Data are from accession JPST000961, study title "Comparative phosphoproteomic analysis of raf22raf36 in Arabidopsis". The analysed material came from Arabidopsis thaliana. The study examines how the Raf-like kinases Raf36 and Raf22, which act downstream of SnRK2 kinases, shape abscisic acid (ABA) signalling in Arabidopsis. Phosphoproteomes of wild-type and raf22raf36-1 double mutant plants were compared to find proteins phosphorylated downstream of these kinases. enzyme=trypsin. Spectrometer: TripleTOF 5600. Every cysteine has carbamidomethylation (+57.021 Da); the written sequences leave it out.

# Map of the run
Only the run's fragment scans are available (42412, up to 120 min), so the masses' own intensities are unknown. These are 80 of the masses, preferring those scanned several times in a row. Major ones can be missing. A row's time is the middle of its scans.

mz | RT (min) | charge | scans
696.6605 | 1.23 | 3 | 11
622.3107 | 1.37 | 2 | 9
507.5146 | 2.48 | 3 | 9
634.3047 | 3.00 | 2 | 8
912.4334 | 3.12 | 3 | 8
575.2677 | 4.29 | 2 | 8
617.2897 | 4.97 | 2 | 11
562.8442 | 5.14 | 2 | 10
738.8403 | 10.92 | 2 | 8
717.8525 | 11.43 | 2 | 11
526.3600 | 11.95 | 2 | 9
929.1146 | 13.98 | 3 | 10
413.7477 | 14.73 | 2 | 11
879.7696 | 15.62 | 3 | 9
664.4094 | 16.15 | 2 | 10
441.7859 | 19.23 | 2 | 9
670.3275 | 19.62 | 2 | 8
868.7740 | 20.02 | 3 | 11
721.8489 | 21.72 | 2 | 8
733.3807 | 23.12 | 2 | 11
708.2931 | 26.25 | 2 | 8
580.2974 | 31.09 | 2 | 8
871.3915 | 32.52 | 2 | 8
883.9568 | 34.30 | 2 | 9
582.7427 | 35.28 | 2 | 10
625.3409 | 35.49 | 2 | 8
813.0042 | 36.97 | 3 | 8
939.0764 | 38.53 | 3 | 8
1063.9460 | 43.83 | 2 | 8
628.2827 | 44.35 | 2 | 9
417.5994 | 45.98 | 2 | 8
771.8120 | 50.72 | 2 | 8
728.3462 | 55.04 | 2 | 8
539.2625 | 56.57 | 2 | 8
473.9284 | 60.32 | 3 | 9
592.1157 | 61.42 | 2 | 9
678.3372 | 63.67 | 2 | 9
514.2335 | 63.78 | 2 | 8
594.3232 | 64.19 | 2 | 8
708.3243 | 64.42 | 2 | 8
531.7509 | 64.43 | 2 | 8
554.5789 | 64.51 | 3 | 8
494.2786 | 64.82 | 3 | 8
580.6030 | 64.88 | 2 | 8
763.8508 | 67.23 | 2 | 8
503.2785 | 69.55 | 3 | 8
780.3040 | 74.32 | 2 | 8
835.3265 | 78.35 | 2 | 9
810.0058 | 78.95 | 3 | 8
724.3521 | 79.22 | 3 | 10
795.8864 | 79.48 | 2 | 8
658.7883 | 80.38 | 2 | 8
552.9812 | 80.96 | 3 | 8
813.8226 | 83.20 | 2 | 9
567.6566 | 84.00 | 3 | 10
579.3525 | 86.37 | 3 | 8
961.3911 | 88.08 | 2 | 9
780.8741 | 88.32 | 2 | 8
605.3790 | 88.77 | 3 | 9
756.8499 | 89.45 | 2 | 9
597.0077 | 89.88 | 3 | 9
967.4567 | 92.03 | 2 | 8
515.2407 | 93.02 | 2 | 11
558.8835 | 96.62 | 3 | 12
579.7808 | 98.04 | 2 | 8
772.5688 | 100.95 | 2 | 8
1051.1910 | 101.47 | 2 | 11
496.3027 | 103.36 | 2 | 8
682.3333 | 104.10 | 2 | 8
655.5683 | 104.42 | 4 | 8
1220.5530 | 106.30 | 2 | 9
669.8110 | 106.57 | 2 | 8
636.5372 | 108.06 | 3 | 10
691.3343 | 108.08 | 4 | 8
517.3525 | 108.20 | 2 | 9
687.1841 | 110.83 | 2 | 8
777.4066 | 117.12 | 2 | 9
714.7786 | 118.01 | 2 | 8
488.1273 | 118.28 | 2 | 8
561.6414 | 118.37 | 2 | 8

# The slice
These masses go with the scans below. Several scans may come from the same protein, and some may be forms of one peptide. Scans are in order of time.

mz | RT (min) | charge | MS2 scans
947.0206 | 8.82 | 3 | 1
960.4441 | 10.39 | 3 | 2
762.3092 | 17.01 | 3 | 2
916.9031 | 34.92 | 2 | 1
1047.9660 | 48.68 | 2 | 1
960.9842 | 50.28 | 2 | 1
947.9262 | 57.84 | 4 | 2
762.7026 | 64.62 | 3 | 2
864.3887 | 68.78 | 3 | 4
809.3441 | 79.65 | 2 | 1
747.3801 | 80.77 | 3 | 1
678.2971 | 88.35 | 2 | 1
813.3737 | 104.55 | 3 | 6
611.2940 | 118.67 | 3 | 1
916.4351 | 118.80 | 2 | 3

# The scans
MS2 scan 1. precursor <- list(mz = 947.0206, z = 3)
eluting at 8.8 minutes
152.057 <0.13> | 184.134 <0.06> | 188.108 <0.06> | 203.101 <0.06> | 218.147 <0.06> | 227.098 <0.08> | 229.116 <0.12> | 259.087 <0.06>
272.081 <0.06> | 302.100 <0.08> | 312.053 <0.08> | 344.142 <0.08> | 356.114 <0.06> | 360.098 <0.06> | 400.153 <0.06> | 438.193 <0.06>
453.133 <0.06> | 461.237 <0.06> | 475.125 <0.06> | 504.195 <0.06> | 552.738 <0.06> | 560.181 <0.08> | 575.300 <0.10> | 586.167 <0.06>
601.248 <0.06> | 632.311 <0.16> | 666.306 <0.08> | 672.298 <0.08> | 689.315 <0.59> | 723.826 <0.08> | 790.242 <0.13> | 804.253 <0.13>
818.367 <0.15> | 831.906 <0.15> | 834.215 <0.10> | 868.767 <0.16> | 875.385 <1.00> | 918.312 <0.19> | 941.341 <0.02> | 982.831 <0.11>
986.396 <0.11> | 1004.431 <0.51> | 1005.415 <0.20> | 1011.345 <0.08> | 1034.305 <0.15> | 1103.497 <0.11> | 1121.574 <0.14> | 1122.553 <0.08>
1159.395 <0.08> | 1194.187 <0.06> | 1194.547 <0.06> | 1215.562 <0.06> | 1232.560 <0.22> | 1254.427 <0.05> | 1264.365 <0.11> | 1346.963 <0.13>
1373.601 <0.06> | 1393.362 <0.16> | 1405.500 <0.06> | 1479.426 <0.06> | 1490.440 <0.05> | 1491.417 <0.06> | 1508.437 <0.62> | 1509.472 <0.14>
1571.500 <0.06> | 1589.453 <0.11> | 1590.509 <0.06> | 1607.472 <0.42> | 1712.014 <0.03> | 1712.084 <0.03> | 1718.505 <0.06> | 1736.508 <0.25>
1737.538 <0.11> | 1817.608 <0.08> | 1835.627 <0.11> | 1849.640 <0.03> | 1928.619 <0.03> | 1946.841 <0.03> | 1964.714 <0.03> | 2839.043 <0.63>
Peaks accounted for: y2 +AK at 218.147 | y4 +EN at 461.237 | y5 +N at 575.300 | y6 +G at 632.311 | y7 +G at 689.315 | y8 +E at 818.367 | y9 +G at 875.385 | y9^2 at 438.193 | y10 +E at 1004.431 | y11 +V at 1103.497 | y12 +E at 1232.560 | y13^2 +V at 666.306 | y14^2 +D at 723.826 | b3 +DGE at 302.100 | b5 +EE at 560.181 | b7 +DD at 790.242 | b9 +DE at 1034.305 | b11 +DD at 1264.365 | b12 +E at 1393.362 | b13 +D at 1508.437 | b14 +V at 1607.472 | b15 +E at 1736.508 | b16 +V at 1835.627 | b17 +E at 1964.714 | y7-NH3 at 672.298 | y10-H2O at 986.396 | b13-H2O at 1490.440 | b14-H2O at 1589.453 | b15-H2O at 1718.505 | b16-H2O at 1817.608 | p-NH3^3 at 941.341 | p at 2839.043 | int VE at 229.116 | int EDV at 344.142 | int EDDD at 475.125 | b15+i at 1737.538
Possible identities:
* DGEEEDDDEDDEDVEVEGEGGNENAK	fairly high
From: Nascent polypeptide-associated complex subunit alpha-like protein 5 (At1g33040, Q8LGC6)

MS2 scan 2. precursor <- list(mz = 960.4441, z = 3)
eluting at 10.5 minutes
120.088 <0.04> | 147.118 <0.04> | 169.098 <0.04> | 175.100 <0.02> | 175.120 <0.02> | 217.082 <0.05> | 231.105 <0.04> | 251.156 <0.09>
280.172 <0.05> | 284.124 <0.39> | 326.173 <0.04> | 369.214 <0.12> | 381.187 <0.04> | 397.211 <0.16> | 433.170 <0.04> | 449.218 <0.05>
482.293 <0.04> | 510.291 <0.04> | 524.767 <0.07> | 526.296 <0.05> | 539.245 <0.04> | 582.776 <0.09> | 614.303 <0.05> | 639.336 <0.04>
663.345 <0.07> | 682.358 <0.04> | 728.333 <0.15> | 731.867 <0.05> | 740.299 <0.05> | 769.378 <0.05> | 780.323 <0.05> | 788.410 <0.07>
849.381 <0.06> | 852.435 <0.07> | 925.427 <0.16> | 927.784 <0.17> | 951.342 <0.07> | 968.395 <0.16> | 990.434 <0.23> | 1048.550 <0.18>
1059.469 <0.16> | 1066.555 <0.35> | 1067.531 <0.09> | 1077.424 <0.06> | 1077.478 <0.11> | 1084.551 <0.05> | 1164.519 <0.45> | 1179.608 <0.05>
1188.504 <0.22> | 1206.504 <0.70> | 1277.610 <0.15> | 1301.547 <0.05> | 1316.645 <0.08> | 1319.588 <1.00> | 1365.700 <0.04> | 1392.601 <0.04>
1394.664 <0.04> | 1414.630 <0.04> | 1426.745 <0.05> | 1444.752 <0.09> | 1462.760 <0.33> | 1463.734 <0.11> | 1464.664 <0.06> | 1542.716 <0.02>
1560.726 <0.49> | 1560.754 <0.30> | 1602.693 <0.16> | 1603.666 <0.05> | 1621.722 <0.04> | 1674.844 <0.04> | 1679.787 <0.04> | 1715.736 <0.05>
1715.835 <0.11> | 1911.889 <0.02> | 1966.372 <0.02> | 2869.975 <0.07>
Peaks accounted for: y1 +K at 147.118 | y4 +HEL at 526.296 | y6 +SS(ph) at 780.323 | y8 +TS at 968.395 | y10 +PV at 1164.519 | y10^2 at 582.776 | y11 +L at 1277.610 | y11^2 at 639.336 | y12 +D at 1392.601 | y13 +A at 1463.734 | y14 +P at 1560.726 | b2 +HL at 251.156 | b5 +ESF at 614.303 | b6 +N at 728.333 | b8 +FD at 990.434 | b9 +S at 1077.478 | b9^2 at 539.245 | b10 +E at 1206.504 | b11 +I at 1319.588 | b14 +PAD at 1602.693 | b15 +L at 1715.835 | b17 +PV at 1911.889 | y6-H3PO4 at 682.358 | y7-H3PO4 at 769.378 | y7-H2O at 849.381 | y10-H3PO4 at 1066.555 | y11-H3PO4 at 1179.608 | y13-H3PO4 at 1365.700 | y14-H3PO4 at 1462.760 | y14-H2O at 1542.716 | y14-H3PO4^2 at 731.867 | y15-H3PO4^2 at 788.410 | y19-H2O^2 at 1067.531 | y20-H3PO4^2 at 1084.551 | b4-H2O at 449.218 | b9-H2O at 1059.469 | b10-H2O at 1188.504 | b11-H2O at 1301.547 | p-H3PO4^3 at 927.784 | int PA at 169.098 | int ES at 217.082 | int PAD at 284.124 | int DLP at 326.173 | int IPAD at 397.211
Possible identities:
* HLESFNFDSEIPADLPVTSSS(ph)HELK	low
* HLESFNFDSEIPADLPVTSS(ph)SHELK	low
Positional isomers that this scan does not fully resolve.
From: E3 ubiquitin-protein ligase UPL2 (UPL2, Q8H0T4) (or a close relative)

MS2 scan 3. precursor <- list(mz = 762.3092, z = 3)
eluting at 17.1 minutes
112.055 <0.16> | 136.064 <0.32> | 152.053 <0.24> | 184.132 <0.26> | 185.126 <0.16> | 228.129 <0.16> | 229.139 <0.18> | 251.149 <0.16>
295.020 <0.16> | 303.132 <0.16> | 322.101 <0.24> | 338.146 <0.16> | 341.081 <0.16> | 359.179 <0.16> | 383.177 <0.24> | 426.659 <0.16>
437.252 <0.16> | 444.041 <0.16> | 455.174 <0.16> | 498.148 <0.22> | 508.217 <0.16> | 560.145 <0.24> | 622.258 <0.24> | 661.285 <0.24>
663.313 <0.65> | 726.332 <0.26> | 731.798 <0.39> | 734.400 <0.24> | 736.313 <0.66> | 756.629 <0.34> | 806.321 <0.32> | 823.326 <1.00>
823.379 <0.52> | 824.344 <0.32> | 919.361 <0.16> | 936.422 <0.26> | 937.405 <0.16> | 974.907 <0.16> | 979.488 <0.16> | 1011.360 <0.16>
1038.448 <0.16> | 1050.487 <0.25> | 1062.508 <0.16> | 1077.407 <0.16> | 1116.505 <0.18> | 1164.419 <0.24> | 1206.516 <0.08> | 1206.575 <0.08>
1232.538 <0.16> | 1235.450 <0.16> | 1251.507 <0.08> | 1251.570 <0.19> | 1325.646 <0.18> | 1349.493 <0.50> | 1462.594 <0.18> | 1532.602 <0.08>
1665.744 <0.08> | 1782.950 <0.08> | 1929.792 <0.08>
Peaks accounted for: y4 at 508.217 | y5 +N at 622.258 | y6 +N at 736.313 | y7 +S at 823.326 | y8 +I at 936.422 | y9 +N at 1050.487 | y13 at 1532.602 | b4 at 303.132 | b11 at 1164.419 | b12 +A at 1235.450 | b13 +N at 1349.493 | b14 +I at 1462.594 | b14^2 at 731.798 | y3-H2O at 359.179 | y7-NH3 at 806.321 | y8-NH3 at 919.361 | y11-H2O at 1232.538 | b10-H3PO4 at 937.405 | b13-H3PO4 at 1251.507 | b15-H3PO4^2 at 726.332 | p-NH3^3 at 756.629 | int EAH at 338.146 | y7+i at 824.344
Possible identities:
* ASSGIEAHS(ph)DEANISNNMSDR	medium
* AS(ph)SGIEAHSDEANISNNMSDR	very low
* ASS(ph)GIEAHSDEANISNNMSDR	very low
Positional isomers that this scan does not fully resolve.
From: Translocase of chloroplast 159, chloroplastic (TOC159, O81283)

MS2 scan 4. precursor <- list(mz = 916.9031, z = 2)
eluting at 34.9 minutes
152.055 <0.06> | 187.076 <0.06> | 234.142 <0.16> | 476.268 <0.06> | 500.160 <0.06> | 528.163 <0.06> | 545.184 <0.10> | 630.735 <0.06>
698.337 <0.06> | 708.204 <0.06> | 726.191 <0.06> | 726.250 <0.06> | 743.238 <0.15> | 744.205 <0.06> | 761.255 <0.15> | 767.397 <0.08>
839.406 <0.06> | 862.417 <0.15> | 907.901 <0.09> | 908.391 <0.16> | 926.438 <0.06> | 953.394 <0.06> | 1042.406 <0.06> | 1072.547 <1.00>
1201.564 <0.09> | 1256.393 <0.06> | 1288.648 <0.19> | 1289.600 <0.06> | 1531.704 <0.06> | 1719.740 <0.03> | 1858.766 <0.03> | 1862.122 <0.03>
Peaks accounted for: y2 +SK at 234.142 | y4 +EI at 476.268 | y8 at 862.417 | y10 +PL at 1072.547 | y11 +E at 1201.564 | y12 +S at 1288.648 | y14 +NE at 1531.704 | b2 +DA at 187.076 | b5 +DNE at 545.184 | b7 +SE at 761.255 | b10 +PLA at 1042.406 | b5-NH3 at 528.163 | b7-H2O at 743.238 | b7-NH3 at 744.205 | b9-H2O at 953.394 | p-H2O^2 at 907.901 | p-NH3^2 at 908.391
Possible identities:
* DADNESEPLAGEEEISK	high
From: Alpha-aminoadipic semialdehyde synthase (LKR/SDH, Q9SMZ4)

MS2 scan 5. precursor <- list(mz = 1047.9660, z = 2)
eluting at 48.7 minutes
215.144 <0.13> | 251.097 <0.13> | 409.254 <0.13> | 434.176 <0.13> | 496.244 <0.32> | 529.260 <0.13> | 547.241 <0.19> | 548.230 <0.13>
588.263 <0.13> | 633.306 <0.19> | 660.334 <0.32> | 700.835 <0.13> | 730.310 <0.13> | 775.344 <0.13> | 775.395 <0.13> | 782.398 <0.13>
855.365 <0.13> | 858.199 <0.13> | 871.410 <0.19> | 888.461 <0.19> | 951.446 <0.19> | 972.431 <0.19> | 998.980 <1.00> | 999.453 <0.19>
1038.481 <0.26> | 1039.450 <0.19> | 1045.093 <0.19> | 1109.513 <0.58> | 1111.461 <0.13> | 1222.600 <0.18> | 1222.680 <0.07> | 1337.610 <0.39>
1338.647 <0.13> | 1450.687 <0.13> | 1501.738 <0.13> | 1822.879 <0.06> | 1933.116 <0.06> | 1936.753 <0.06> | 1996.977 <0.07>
Peaks accounted for: y4 at 496.244 | y5 +H at 633.306 | y8 +GNF at 951.446 | y9 +S at 1038.481 | y10 +A at 1109.513 | y11 +L at 1222.600 | y12 +D at 1337.610 | y13 +L at 1450.687 | y14^2 +L at 782.398 | b2 +SY at 251.097 | b4-H3PO4 at 434.176 | b5-H3PO4 at 547.241 | b6-H3PO4 at 660.334 | b7-H3PO4 at 775.344 | b8-H3PO4 at 888.461 | b14-H3PO4 at 1501.738 | b17-H3PO4 at 1822.879 | p-H3PO4^2 at 998.980 | p-NH3^2 at 1039.450
Possible identities:
* SYS(ph)NLLDLASGNFHSFSR	medium
* S(ph)YSNLLDLASGNFHSFSR	very low
Positional isomers that this scan does not fully resolve.
From: Alpha,alpha-trehalose-phosphate synthase [UDP-forming] 5 (TPS5, O23617)

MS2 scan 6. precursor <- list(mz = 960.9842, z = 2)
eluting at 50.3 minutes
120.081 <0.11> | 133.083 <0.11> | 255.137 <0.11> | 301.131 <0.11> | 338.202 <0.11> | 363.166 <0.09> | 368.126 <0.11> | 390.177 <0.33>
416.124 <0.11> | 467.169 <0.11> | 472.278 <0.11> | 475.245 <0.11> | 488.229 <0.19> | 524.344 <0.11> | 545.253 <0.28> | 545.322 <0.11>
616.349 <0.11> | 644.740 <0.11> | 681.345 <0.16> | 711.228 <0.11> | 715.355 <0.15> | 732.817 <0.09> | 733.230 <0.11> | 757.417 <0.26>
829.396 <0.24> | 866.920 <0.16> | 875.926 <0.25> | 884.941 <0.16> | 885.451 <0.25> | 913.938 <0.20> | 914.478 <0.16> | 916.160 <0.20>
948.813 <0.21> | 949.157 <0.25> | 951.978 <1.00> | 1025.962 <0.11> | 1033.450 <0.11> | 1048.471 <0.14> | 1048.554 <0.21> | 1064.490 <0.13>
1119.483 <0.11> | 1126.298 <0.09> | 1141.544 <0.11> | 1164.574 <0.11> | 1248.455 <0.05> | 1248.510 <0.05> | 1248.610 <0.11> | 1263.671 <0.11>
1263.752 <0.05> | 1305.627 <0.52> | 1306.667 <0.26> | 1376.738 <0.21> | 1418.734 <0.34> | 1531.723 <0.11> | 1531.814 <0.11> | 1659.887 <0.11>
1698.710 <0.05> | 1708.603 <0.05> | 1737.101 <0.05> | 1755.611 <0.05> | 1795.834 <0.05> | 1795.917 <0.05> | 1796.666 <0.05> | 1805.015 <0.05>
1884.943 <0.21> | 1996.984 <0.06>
Peaks accounted for: y4 at 488.229 | y5 +G at 545.253 | y7 +VL at 757.417 | y8 +Q at 885.451 | y9 +Y at 1048.554 | y11 +EA at 1248.610 | y12 +G at 1305.627 | y13 +L at 1418.734 | y14 +I at 1531.814 | y15 +Q at 1659.887 | b3 +NFQ at 390.177 | b5 +IL at 616.349 | b10 at 1164.574 | b11 +V at 1263.671 | b12 +L at 1376.738 | b14-NH3 at 1531.723 | p-H2O^2 at 951.978 | int AYQ at 363.166 | immonium F at 120.081
Possible identities:
* NFQILGEAYQVLGDPEK	high
From: hypothetical protein (At4g39150, A0A384LIF6)

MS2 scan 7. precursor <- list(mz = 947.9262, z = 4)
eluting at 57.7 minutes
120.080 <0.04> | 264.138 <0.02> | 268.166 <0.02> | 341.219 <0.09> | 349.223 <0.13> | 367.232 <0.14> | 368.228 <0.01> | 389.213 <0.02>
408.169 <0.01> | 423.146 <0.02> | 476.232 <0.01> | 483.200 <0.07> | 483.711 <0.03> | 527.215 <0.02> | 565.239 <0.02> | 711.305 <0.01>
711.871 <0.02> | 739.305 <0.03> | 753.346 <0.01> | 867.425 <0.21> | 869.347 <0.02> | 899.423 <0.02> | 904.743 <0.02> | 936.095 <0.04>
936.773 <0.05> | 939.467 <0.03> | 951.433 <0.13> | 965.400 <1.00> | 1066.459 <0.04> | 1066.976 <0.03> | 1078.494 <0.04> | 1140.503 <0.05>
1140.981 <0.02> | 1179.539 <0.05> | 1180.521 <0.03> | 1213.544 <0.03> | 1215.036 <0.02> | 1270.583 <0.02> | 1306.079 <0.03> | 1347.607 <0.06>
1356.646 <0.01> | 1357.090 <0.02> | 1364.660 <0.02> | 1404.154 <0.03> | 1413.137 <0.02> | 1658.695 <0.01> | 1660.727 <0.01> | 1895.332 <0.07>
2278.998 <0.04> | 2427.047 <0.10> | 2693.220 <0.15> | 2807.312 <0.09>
Peaks accounted for: y3 +PPK at 341.219 | y5 +GS(ph) at 565.239 | y7 +SS at 739.305 | y9 +PE at 965.400 | y9^2 at 483.200 | y10 +I at 1078.494 | y11 +T at 1179.539 | b8 at 951.433 | b8^2 at 476.232 | b14 at 1658.695 | b19^2 at 1066.459 | b19^3 at 711.305 | b20 +F at 2278.998 | b21^2 +F at 1213.544 | y9-H3PO4 at 867.425 | b24-H2O at 2693.220 | b24-NH3^2 at 1347.607 | b25-NH3 at 2807.312 | b25-NH3^2 at 1404.154 | int GLP at 268.166 | immonium F at 120.080 | y9^2+i at 483.711 | b19^2+i at 1066.976
Possible identities:
* DYHDHIGLPYM(ox)NSVGTADEFFLATIPESSGS(ph)PPK	fairly high
From: Protein unc-13 homolog (PATROL1, Q8RX56)

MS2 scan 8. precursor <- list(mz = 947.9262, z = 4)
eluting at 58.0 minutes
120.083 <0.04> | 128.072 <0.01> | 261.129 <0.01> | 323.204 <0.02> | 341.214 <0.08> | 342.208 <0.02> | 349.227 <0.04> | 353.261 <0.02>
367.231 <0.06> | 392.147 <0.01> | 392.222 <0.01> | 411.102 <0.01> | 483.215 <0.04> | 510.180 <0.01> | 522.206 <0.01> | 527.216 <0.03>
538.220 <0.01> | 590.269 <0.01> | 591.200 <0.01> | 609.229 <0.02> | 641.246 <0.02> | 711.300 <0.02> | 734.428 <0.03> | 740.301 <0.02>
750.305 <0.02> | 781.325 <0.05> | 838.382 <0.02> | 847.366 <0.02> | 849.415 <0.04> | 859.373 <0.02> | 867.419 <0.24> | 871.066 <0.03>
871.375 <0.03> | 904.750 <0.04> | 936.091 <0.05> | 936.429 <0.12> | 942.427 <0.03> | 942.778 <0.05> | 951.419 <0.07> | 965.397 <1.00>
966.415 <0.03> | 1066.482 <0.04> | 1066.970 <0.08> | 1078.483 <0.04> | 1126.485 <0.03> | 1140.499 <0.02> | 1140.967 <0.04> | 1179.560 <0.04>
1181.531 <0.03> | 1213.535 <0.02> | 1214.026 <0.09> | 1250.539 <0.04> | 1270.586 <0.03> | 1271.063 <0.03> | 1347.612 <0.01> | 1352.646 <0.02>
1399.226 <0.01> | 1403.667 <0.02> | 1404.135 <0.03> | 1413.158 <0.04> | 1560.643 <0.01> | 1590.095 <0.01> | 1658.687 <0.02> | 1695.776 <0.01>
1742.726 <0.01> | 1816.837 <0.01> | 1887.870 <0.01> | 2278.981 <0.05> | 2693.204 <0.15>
Same precursor as scan 7 and at about the same time. Recurring here: scan 7's b19^2, b19^3, b20, b21^2, y3, y9, y10 and y11.
Peaks accounted for: y3 +PPK at 341.214 | y9 at 965.397 | y9^2 at 483.215 | y10 +I at 1078.483 | y11 +T at 1179.560 | y11^2 at 590.269 | y12 +A at 1250.539 | b6 at 781.325 | b8 +GL at 951.419 | b14 at 1658.687 | b16 +GT at 1816.837 | b17 +A at 1887.870 | b19^2 +DE at 1066.482 | b19^3 at 711.300 | b20 +F at 2278.981 | b21^2 +F at 1213.535 | y3-H2O at 323.204 | y9-H3PO4 at 867.419 | y17-H2O^2 at 942.427 | b24-H2O at 2693.204 | b24-NH3^2 at 1347.612 | b25-H2O^2 at 1403.667 | b25-NH3^2 at 1404.135 | b28-NH3^2 at 1560.643 | int PY at 261.129 | int DEF at 392.147 | int PYM(ox)N at 522.206 | int PYM(ox)NS at 609.229 | immonium F at 120.083 | y9+i at 966.415 | b19^2+i at 1066.970
Possible identities:
* DYHDHIGLPYM(ox)NSVGTADEFFLATIPESSGS(ph)PPK	medium
* DYHDHIGLPYM(ox)NSVGTADEFFLATIPES(ph)SGSPPK	very low
* DYHDHIGLPYM(ox)NSVGTADEFFLATIPESS(ph)GSPPK	very low
Positional isomers that this scan does not fully resolve.
From: Protein unc-13 homolog (PATROL1, Q8RX56)

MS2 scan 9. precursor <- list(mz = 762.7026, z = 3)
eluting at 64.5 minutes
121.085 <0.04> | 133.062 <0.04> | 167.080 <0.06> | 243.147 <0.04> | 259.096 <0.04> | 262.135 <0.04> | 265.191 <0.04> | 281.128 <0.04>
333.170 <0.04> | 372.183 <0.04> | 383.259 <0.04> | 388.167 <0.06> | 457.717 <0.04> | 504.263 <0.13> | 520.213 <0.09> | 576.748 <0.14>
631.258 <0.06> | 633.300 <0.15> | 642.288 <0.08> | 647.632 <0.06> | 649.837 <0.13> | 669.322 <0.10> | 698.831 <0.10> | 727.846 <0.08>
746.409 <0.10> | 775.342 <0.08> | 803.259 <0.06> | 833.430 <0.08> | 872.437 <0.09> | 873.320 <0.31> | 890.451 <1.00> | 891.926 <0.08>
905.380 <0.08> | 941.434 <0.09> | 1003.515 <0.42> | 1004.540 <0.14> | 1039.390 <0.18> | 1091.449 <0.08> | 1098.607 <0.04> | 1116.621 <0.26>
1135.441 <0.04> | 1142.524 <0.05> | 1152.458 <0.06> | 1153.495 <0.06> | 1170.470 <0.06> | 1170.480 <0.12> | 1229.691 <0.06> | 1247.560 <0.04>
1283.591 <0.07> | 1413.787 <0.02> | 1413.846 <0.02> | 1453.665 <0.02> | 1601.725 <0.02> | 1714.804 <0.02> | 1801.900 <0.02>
Peaks accounted for: y2 +DK at 262.135 | y4 +EL at 504.263 | y5 +E at 633.300 | y6 +L at 746.409 | y7 +S at 833.430 | y8 +G at 890.451 | y9 +L at 1003.515 | y10 +L at 1116.621 | y11 +L at 1229.691 | y13 +PS at 1413.787 | b7 at 873.320 | b10 +PSL at 1170.480 | b11 +L at 1283.591 | b11^2 at 642.288 | b12^2 +L at 698.831 | b13 +G at 1453.665 | b16^2 +SLE at 891.926 | y8-H2O at 872.437 | y10-H2O at 1098.607 | b7-H3PO4 at 775.342 | b7-H3PO4^2 at 388.167 | b9-H2O at 1039.390 | b9-H2O^2 at 520.213 | b10-H2O at 1152.458 | b10-NH3 at 1153.495 | b10-H2O^2 at 576.748 | b12-H3PO4^2 at 649.837 | int EE at 259.096 | int LEE at 372.183
Possible identities:
* VHEES(ph)PNPSLLLGSLEELDK	high
From: Serine/threonine-protein phosphatase 7 inactive homolog (At5g10900, Q9LEV0)

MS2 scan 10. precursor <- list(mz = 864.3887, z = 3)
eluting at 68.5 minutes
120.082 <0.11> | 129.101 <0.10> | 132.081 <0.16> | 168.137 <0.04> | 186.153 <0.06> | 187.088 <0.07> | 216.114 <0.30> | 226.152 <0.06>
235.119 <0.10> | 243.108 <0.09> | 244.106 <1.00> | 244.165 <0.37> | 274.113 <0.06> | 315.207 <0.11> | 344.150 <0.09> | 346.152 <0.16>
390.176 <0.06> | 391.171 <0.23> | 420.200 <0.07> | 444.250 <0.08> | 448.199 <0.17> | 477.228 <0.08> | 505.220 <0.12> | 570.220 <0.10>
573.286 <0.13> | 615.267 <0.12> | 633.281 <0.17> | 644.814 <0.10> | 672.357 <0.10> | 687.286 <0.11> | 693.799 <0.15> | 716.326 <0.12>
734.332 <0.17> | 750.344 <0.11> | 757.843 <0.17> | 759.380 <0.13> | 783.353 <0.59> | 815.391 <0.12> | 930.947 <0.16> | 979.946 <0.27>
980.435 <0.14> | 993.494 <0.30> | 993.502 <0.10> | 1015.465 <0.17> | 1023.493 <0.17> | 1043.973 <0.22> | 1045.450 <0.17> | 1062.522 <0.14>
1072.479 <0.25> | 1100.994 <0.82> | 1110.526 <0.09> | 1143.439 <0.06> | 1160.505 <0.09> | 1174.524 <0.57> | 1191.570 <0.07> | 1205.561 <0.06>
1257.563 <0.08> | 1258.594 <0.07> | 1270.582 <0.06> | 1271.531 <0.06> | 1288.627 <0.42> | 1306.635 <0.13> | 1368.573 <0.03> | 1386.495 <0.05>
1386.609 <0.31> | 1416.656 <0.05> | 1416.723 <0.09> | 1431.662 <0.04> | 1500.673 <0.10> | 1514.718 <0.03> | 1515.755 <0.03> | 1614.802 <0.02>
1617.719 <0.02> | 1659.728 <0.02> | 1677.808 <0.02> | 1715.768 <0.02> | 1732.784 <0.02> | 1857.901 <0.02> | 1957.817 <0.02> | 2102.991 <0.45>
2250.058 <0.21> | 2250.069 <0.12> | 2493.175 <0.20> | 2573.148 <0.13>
Peaks accounted for: y2 +PK at 244.165 | y3 +A at 315.207 | y4 +E at 444.250 | y5 +E at 573.286 | y6 +V at 672.357 | y7 +S at 759.380 | y9 +PH at 993.502 | y10 +S(ph) at 1160.505 | y12 +PE at 1386.609 | y12^2 at 693.799 | y13 +K at 1514.718 | y13^2 at 757.843 | y17^2 at 979.946 | y18^2 +A at 1015.465 | y19^2 +G at 1043.973 | y20^2 +G at 1072.479 | y21^2 +G at 1100.994 | y22^3 +F at 783.353 | b2 +GW at 244.106 | b3 +F at 391.171 | b4 +G at 448.199 | b5 +G at 505.220 | b7 +GA at 633.281 | b8 +T at 734.332 | b12 at 1205.561 | b14 +PE at 1431.662 | b14^2 at 716.326 | b22^2 at 1174.524 | y1-H2O at 129.101 | y2-H2O at 226.152 | y10-H3PO4 at 1062.522 | y11-H3PO4 at 1191.570 | y11-H2O at 1271.531 | y12-H3PO4 at 1288.627 | y12-H2O at 1368.573 | y12-H3PO4^2 at 644.814 | y13-H3PO4 at 1416.723 | y14-H3PO4 at 1515.755 | y17-H3PO4^2 at 930.947 | y20-H3PO4^2 at 1023.493 | y21-H3PO4 at 2102.991 | y22-H3PO4 at 2250.069 | b7-H2O at 615.267 | b15-H3PO4 at 1500.673 | b22-H3PO4 at 2250.058 | a2 at 216.114 | a4 at 420.200 | a5 at 477.228 | int PH at 235.119 | int GGGA at 243.108 | int DEV at 344.150 | immonium F at 120.082 | y17^2+i at 980.435
Possible identities:
* GWFGGGATDEVKPES(ph)PHSVEEAPK	high
From: Low-temperature-induced 78 kDa protein (RD29A, Q06738)

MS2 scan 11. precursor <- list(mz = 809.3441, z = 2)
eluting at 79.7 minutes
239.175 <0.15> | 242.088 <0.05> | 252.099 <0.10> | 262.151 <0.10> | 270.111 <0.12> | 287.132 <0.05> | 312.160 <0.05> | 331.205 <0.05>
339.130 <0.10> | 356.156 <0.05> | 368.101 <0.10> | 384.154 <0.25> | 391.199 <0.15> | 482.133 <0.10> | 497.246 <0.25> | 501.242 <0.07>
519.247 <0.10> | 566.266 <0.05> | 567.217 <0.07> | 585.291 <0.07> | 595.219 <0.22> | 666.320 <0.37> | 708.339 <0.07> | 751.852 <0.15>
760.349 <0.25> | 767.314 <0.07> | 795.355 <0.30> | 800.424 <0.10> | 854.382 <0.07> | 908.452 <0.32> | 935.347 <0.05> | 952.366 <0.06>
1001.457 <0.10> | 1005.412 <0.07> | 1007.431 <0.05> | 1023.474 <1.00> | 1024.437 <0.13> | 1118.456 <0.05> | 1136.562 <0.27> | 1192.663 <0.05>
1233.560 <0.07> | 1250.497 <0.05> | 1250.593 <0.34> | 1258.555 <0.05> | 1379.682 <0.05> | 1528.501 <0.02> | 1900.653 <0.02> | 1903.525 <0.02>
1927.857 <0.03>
Peaks accounted for: y2 +SR at 262.151 | y3 +E at 391.199 | y4 +Q at 519.247 | y5 +F at 666.320 | y6 +E at 795.355 | y7 +L at 908.452 | y8 +D at 1023.474 | y9 +I at 1136.562 | y10 +N at 1250.593 | y11 +E at 1379.682 | b4 at 482.133 | b5 +I at 595.219 | b8 +DLE at 952.366 | y4-H2O at 501.242 | y10-NH3 at 1233.560 | b3-H3PO4 at 270.111 | b4-H3PO4 at 384.154 | b5-H3PO4 at 497.246 | b8-H3PO4 at 854.382 | b8-NH3 at 935.347 | b9-H3PO4 at 1001.457 | b11-H3PO4 at 1258.555 | a5 at 567.217 | p-H3PO4^2 at 760.349
Possible identities:
* S(ph)AENIDLEFQESR	high
From: BTB/POZ domain-containing protein At1g67900 (At1g67900, Q9C9V6)

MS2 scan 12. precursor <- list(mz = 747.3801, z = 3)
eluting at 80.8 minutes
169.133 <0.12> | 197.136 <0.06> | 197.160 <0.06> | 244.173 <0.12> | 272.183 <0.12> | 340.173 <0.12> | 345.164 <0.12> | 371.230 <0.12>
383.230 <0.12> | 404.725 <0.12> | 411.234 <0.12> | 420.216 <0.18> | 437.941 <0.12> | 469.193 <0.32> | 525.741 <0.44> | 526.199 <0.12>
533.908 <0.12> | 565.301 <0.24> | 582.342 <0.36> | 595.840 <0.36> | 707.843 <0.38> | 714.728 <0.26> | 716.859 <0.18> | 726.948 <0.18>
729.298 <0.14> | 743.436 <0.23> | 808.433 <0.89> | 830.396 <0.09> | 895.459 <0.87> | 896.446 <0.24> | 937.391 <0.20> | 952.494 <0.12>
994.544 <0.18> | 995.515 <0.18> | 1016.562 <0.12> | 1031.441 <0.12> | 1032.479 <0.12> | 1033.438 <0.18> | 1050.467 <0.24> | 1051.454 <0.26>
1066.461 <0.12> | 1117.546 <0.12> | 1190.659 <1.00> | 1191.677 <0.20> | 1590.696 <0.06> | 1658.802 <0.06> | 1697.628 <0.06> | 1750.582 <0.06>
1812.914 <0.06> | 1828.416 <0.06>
Peaks accounted for: y2 +PR at 272.183 | y3 +V at 371.230 | y5 +PN at 582.342 | y7 +PE at 808.433 | y7^2 at 404.725 | y8 +S at 895.459 | y9 +V at 994.544 | y11 +PV at 1190.659 | y11^2 at 595.840 | y16 at 1812.914 | b7 at 937.391 | b7^2 at 469.193 | b8 +I at 1050.467 | b8^2 at 525.741 | b12^2 at 716.859 | b14 +PE at 1658.802 | y5-NH3 at 565.301 | b7-H3PO4^2 at 420.216 | b8-H3PO4 at 952.494 | b8-H2O at 1032.479 | b8-NH3 at 1033.438 | b12-H2O^2 at 707.843 | p-H3PO4^3 at 714.728 | int PVVS at 383.230 | b8+i at 1051.454 | y11+i at 1191.677
Possible identities:
* DRRNS(ph)LDIPVVSPEPNVPR	fairly high
From: Uncharacterized protein At2g30880 (At2g30880, O80853)

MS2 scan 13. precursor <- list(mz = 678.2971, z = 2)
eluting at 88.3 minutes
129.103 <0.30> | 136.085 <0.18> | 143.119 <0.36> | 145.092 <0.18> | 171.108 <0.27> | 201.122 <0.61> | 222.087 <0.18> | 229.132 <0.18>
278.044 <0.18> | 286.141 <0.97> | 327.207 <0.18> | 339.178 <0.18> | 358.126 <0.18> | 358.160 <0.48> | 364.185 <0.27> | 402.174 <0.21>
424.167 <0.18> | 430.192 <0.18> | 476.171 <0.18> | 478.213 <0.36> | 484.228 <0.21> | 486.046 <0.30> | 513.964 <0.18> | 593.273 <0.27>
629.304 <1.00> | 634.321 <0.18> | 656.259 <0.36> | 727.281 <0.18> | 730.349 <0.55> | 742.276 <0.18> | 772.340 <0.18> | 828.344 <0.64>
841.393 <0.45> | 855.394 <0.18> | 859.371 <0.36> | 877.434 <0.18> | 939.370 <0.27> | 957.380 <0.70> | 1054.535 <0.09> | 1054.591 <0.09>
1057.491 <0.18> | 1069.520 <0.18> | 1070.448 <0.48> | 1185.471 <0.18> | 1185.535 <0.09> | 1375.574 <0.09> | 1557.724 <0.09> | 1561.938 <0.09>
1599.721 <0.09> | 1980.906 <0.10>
Peaks accounted for: y5 at 656.259 | y6 +A at 727.281 | y7 +T at 828.344 | y8 +E at 957.380 | y9 +I at 1070.448 | y10 +D at 1185.471 | b2 +GL at 171.108 | b3 +D at 286.141 | b6 +IET at 629.304 | b10 at 1057.491 | y2-H3PO4 at 201.122 | y3-H3PO4 at 364.185 | y7-H3PO4 at 730.349 | y8-H3PO4 at 859.371 | y8-H2O at 939.370 | y8-H3PO4^2 at 430.192 | a2 at 143.119 | int DIE at 358.160
Possible identities:
* GLDIETAGHYT(ph)V	high
From: ATPase 3, plasma membrane-type (AHA3, P20431)

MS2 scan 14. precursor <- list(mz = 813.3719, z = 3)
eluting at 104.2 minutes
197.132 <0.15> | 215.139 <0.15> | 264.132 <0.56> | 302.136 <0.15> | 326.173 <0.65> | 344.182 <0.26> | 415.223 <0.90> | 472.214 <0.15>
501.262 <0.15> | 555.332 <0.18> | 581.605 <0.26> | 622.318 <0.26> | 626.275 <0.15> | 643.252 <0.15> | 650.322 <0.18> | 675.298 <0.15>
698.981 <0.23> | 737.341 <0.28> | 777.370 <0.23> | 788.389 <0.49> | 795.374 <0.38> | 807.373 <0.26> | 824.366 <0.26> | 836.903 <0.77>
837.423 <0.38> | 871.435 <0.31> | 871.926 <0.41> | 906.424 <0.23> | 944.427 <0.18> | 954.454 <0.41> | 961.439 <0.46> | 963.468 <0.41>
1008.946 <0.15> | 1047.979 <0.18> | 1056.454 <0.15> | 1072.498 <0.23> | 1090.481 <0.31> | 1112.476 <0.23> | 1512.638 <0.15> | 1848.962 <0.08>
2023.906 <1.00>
Peaks accounted for: y5 at 622.318 | y6 +D at 737.341 | y7 +S at 824.366 | y8 +H at 961.439 | y9 +E at 1090.481 | y13^2 at 788.389 | y14^2 +P at 836.903 | y17 +PSS(ph) at 2023.906 | y18^2 +A at 1047.979 | y18^3 at 698.981 | y19^2 +E at 1112.476 | b2 +IT at 215.139 | b3 +E at 344.182 | b4 +A at 415.223 | y8-NH3 at 944.427 | y8-H2O^2 at 472.214 | y9-H2O at 1072.498 | y15-H3PO4^2 at 871.435 | y17-H3PO4^2 at 963.468 | b2-H2O at 197.132 | b3-H2O at 326.173 | p-H2O^3 at 807.373 | int TEA at 302.136 | y15-H3PO4^2+i at 871.926
Possible identities:
* ITEAPSS(ph)PPQFLEHSDGLNYR	fairly high
* ITEAPS(ph)SPPQFLEHSDGLNYR	very low
Positional isomers that this scan does not fully resolve.
From: Homeobox-leucine zipper protein ATHB-6 (ATHB-6, P46668)

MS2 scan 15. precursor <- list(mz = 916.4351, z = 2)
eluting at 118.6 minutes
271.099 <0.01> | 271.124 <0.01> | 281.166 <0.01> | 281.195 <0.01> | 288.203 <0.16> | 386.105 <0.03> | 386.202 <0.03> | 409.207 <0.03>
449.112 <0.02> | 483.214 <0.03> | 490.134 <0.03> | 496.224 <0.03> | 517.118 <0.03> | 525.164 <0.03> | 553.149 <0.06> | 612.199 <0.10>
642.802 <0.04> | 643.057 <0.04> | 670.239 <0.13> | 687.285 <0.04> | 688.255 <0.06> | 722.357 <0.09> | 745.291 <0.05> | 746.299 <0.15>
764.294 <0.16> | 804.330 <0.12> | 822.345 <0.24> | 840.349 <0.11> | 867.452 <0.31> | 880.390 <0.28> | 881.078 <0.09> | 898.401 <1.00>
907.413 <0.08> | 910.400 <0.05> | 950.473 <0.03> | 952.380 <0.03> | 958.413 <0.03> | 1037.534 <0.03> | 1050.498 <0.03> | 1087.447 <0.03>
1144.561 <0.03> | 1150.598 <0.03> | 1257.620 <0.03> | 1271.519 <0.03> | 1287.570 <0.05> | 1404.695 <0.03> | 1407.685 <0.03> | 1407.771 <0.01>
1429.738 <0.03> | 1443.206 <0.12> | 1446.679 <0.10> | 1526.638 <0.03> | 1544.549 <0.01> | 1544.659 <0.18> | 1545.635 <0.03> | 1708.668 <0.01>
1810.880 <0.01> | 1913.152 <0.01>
Peaks accounted for: y2 +IR at 288.203 | y9 at 1037.534 | y10 +L at 1150.598 | y12 +EQ at 1407.685 | b7 at 958.413 | b8 +E at 1087.447 | b10 +TV at 1287.570 | b13 +AAD at 1544.659 | y3-NH3 at 386.202 | b13-H3PO4 at 1446.679 | b13-H2O at 1526.638 | b13-NH3^2 at 764.294 | p-H3PO4^2 at 867.452 | p-H2O^2 at 907.413
Possible identities:
* TRS(ph)EQLYETVAADIR	medium
* T(ph)RSEQLYETVAADIR	very low
Positional isomers that this scan does not fully resolve.
From: ABC transporter G family member 22 (ABCG22, Q93YS4)

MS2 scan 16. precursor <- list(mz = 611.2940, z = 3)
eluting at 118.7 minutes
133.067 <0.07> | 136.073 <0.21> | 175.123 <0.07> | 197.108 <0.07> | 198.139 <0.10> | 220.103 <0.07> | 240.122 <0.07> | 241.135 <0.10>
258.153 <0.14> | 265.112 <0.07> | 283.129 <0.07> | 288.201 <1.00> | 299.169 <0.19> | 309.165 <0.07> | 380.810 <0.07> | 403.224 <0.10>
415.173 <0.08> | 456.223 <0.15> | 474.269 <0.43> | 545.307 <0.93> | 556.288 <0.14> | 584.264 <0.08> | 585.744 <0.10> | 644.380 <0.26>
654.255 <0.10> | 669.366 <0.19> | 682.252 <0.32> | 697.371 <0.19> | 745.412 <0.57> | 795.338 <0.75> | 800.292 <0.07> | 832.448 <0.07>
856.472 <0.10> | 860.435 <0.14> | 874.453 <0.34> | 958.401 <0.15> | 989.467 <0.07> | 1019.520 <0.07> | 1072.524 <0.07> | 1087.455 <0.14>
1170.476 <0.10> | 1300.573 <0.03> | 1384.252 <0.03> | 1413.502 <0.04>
Peaks accounted for: y1 +R at 175.123 | y2 +I at 288.201 | y3 +D at 403.224 | y4 +A at 474.269 | y5 +A at 545.307 | y6 +V at 644.380 | y7 +T at 745.412 | y8 +E at 874.453 | b2 +TR at 258.153 | b5 +S(ph)EQ at 682.252 | b6 +L at 795.338 | b7 +Y at 958.401 | b8 +E at 1087.455 | y8-H2O at 856.472 | y9-H2O at 1019.520 | b2-NH3 at 241.135 | b4-H3PO4 at 456.223 | b5-H3PO4 at 584.264 | b6-H3PO4 at 697.371 | b7-H3PO4 at 860.435 | b8-H3PO4 at 989.467 | b9-H2O at 1170.476 | b9-H2O^2 at 585.744 | a5 at 654.255
Possible identities:
* TRS(ph)EQLYETVAADIR	fairly high
From: ABC transporter G family member 22 (ABCG22, Q93YS4)

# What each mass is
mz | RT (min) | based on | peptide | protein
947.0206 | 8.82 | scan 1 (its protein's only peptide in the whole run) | DGEEEDDDEDDEDVEVEGEGGNENAK | At1g33040 (rests on one peptide)
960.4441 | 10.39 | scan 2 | HLESFNFDSEIPADLPVTSSS(ph)HELK (site uncertain) | UPL2 (or a close relative)
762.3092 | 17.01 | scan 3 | ASSGIEAHS(ph)DEANISNNMSDR (site uncertain) | TOC159
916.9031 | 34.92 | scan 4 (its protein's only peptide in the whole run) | DADNESEPLAGEEEISK | LKR/SDH (rests on one peptide)
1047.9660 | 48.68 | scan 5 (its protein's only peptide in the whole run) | SYS(ph)NLLDLASGNFHSFSR (site uncertain) | TPS5 (rests on one peptide)
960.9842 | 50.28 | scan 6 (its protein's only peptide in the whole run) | NFQILGEAYQVLGDPEK | hypothetical protein (A0A384LIF6) (rests on one peptide)
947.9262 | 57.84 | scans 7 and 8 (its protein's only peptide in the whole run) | DYHDHIGLPYM(ox)NSVGTADEFFLATIPESSGS(ph)PPK | PATROL1 (rests on one peptide)
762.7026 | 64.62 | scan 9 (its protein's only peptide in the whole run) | VHEES(ph)PNPSLLLGSLEELDK | At5g10900 (rests on one peptide)
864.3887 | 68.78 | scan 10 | GWFGGGATDEVKPES(ph)PHSVEEAPK | RD29A
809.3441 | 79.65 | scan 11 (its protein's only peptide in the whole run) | S(ph)AENIDLEFQESR | At1g67900 (rests on one peptide)
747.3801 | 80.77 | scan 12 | DRRNS(ph)LDIPVVSPEPNVPR | Uncharacterized protein At2g30880 (O80853)
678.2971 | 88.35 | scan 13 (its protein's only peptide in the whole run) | GLDIETAGHYT(ph)V | AHA3 (rests on one peptide)
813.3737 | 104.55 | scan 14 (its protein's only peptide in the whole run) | ITEAPSS(ph)PPQFLEHSDGLNYR (site uncertain) | ATHB-6 (rests on one peptide)
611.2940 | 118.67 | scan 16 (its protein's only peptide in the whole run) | TRS(ph)EQLYETVAADIR | ABCG22 (rests on one peptide)
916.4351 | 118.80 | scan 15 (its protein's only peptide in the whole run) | TRS(ph)EQLYETVAADIR (site uncertain) | ABCG22 (rests on one peptide)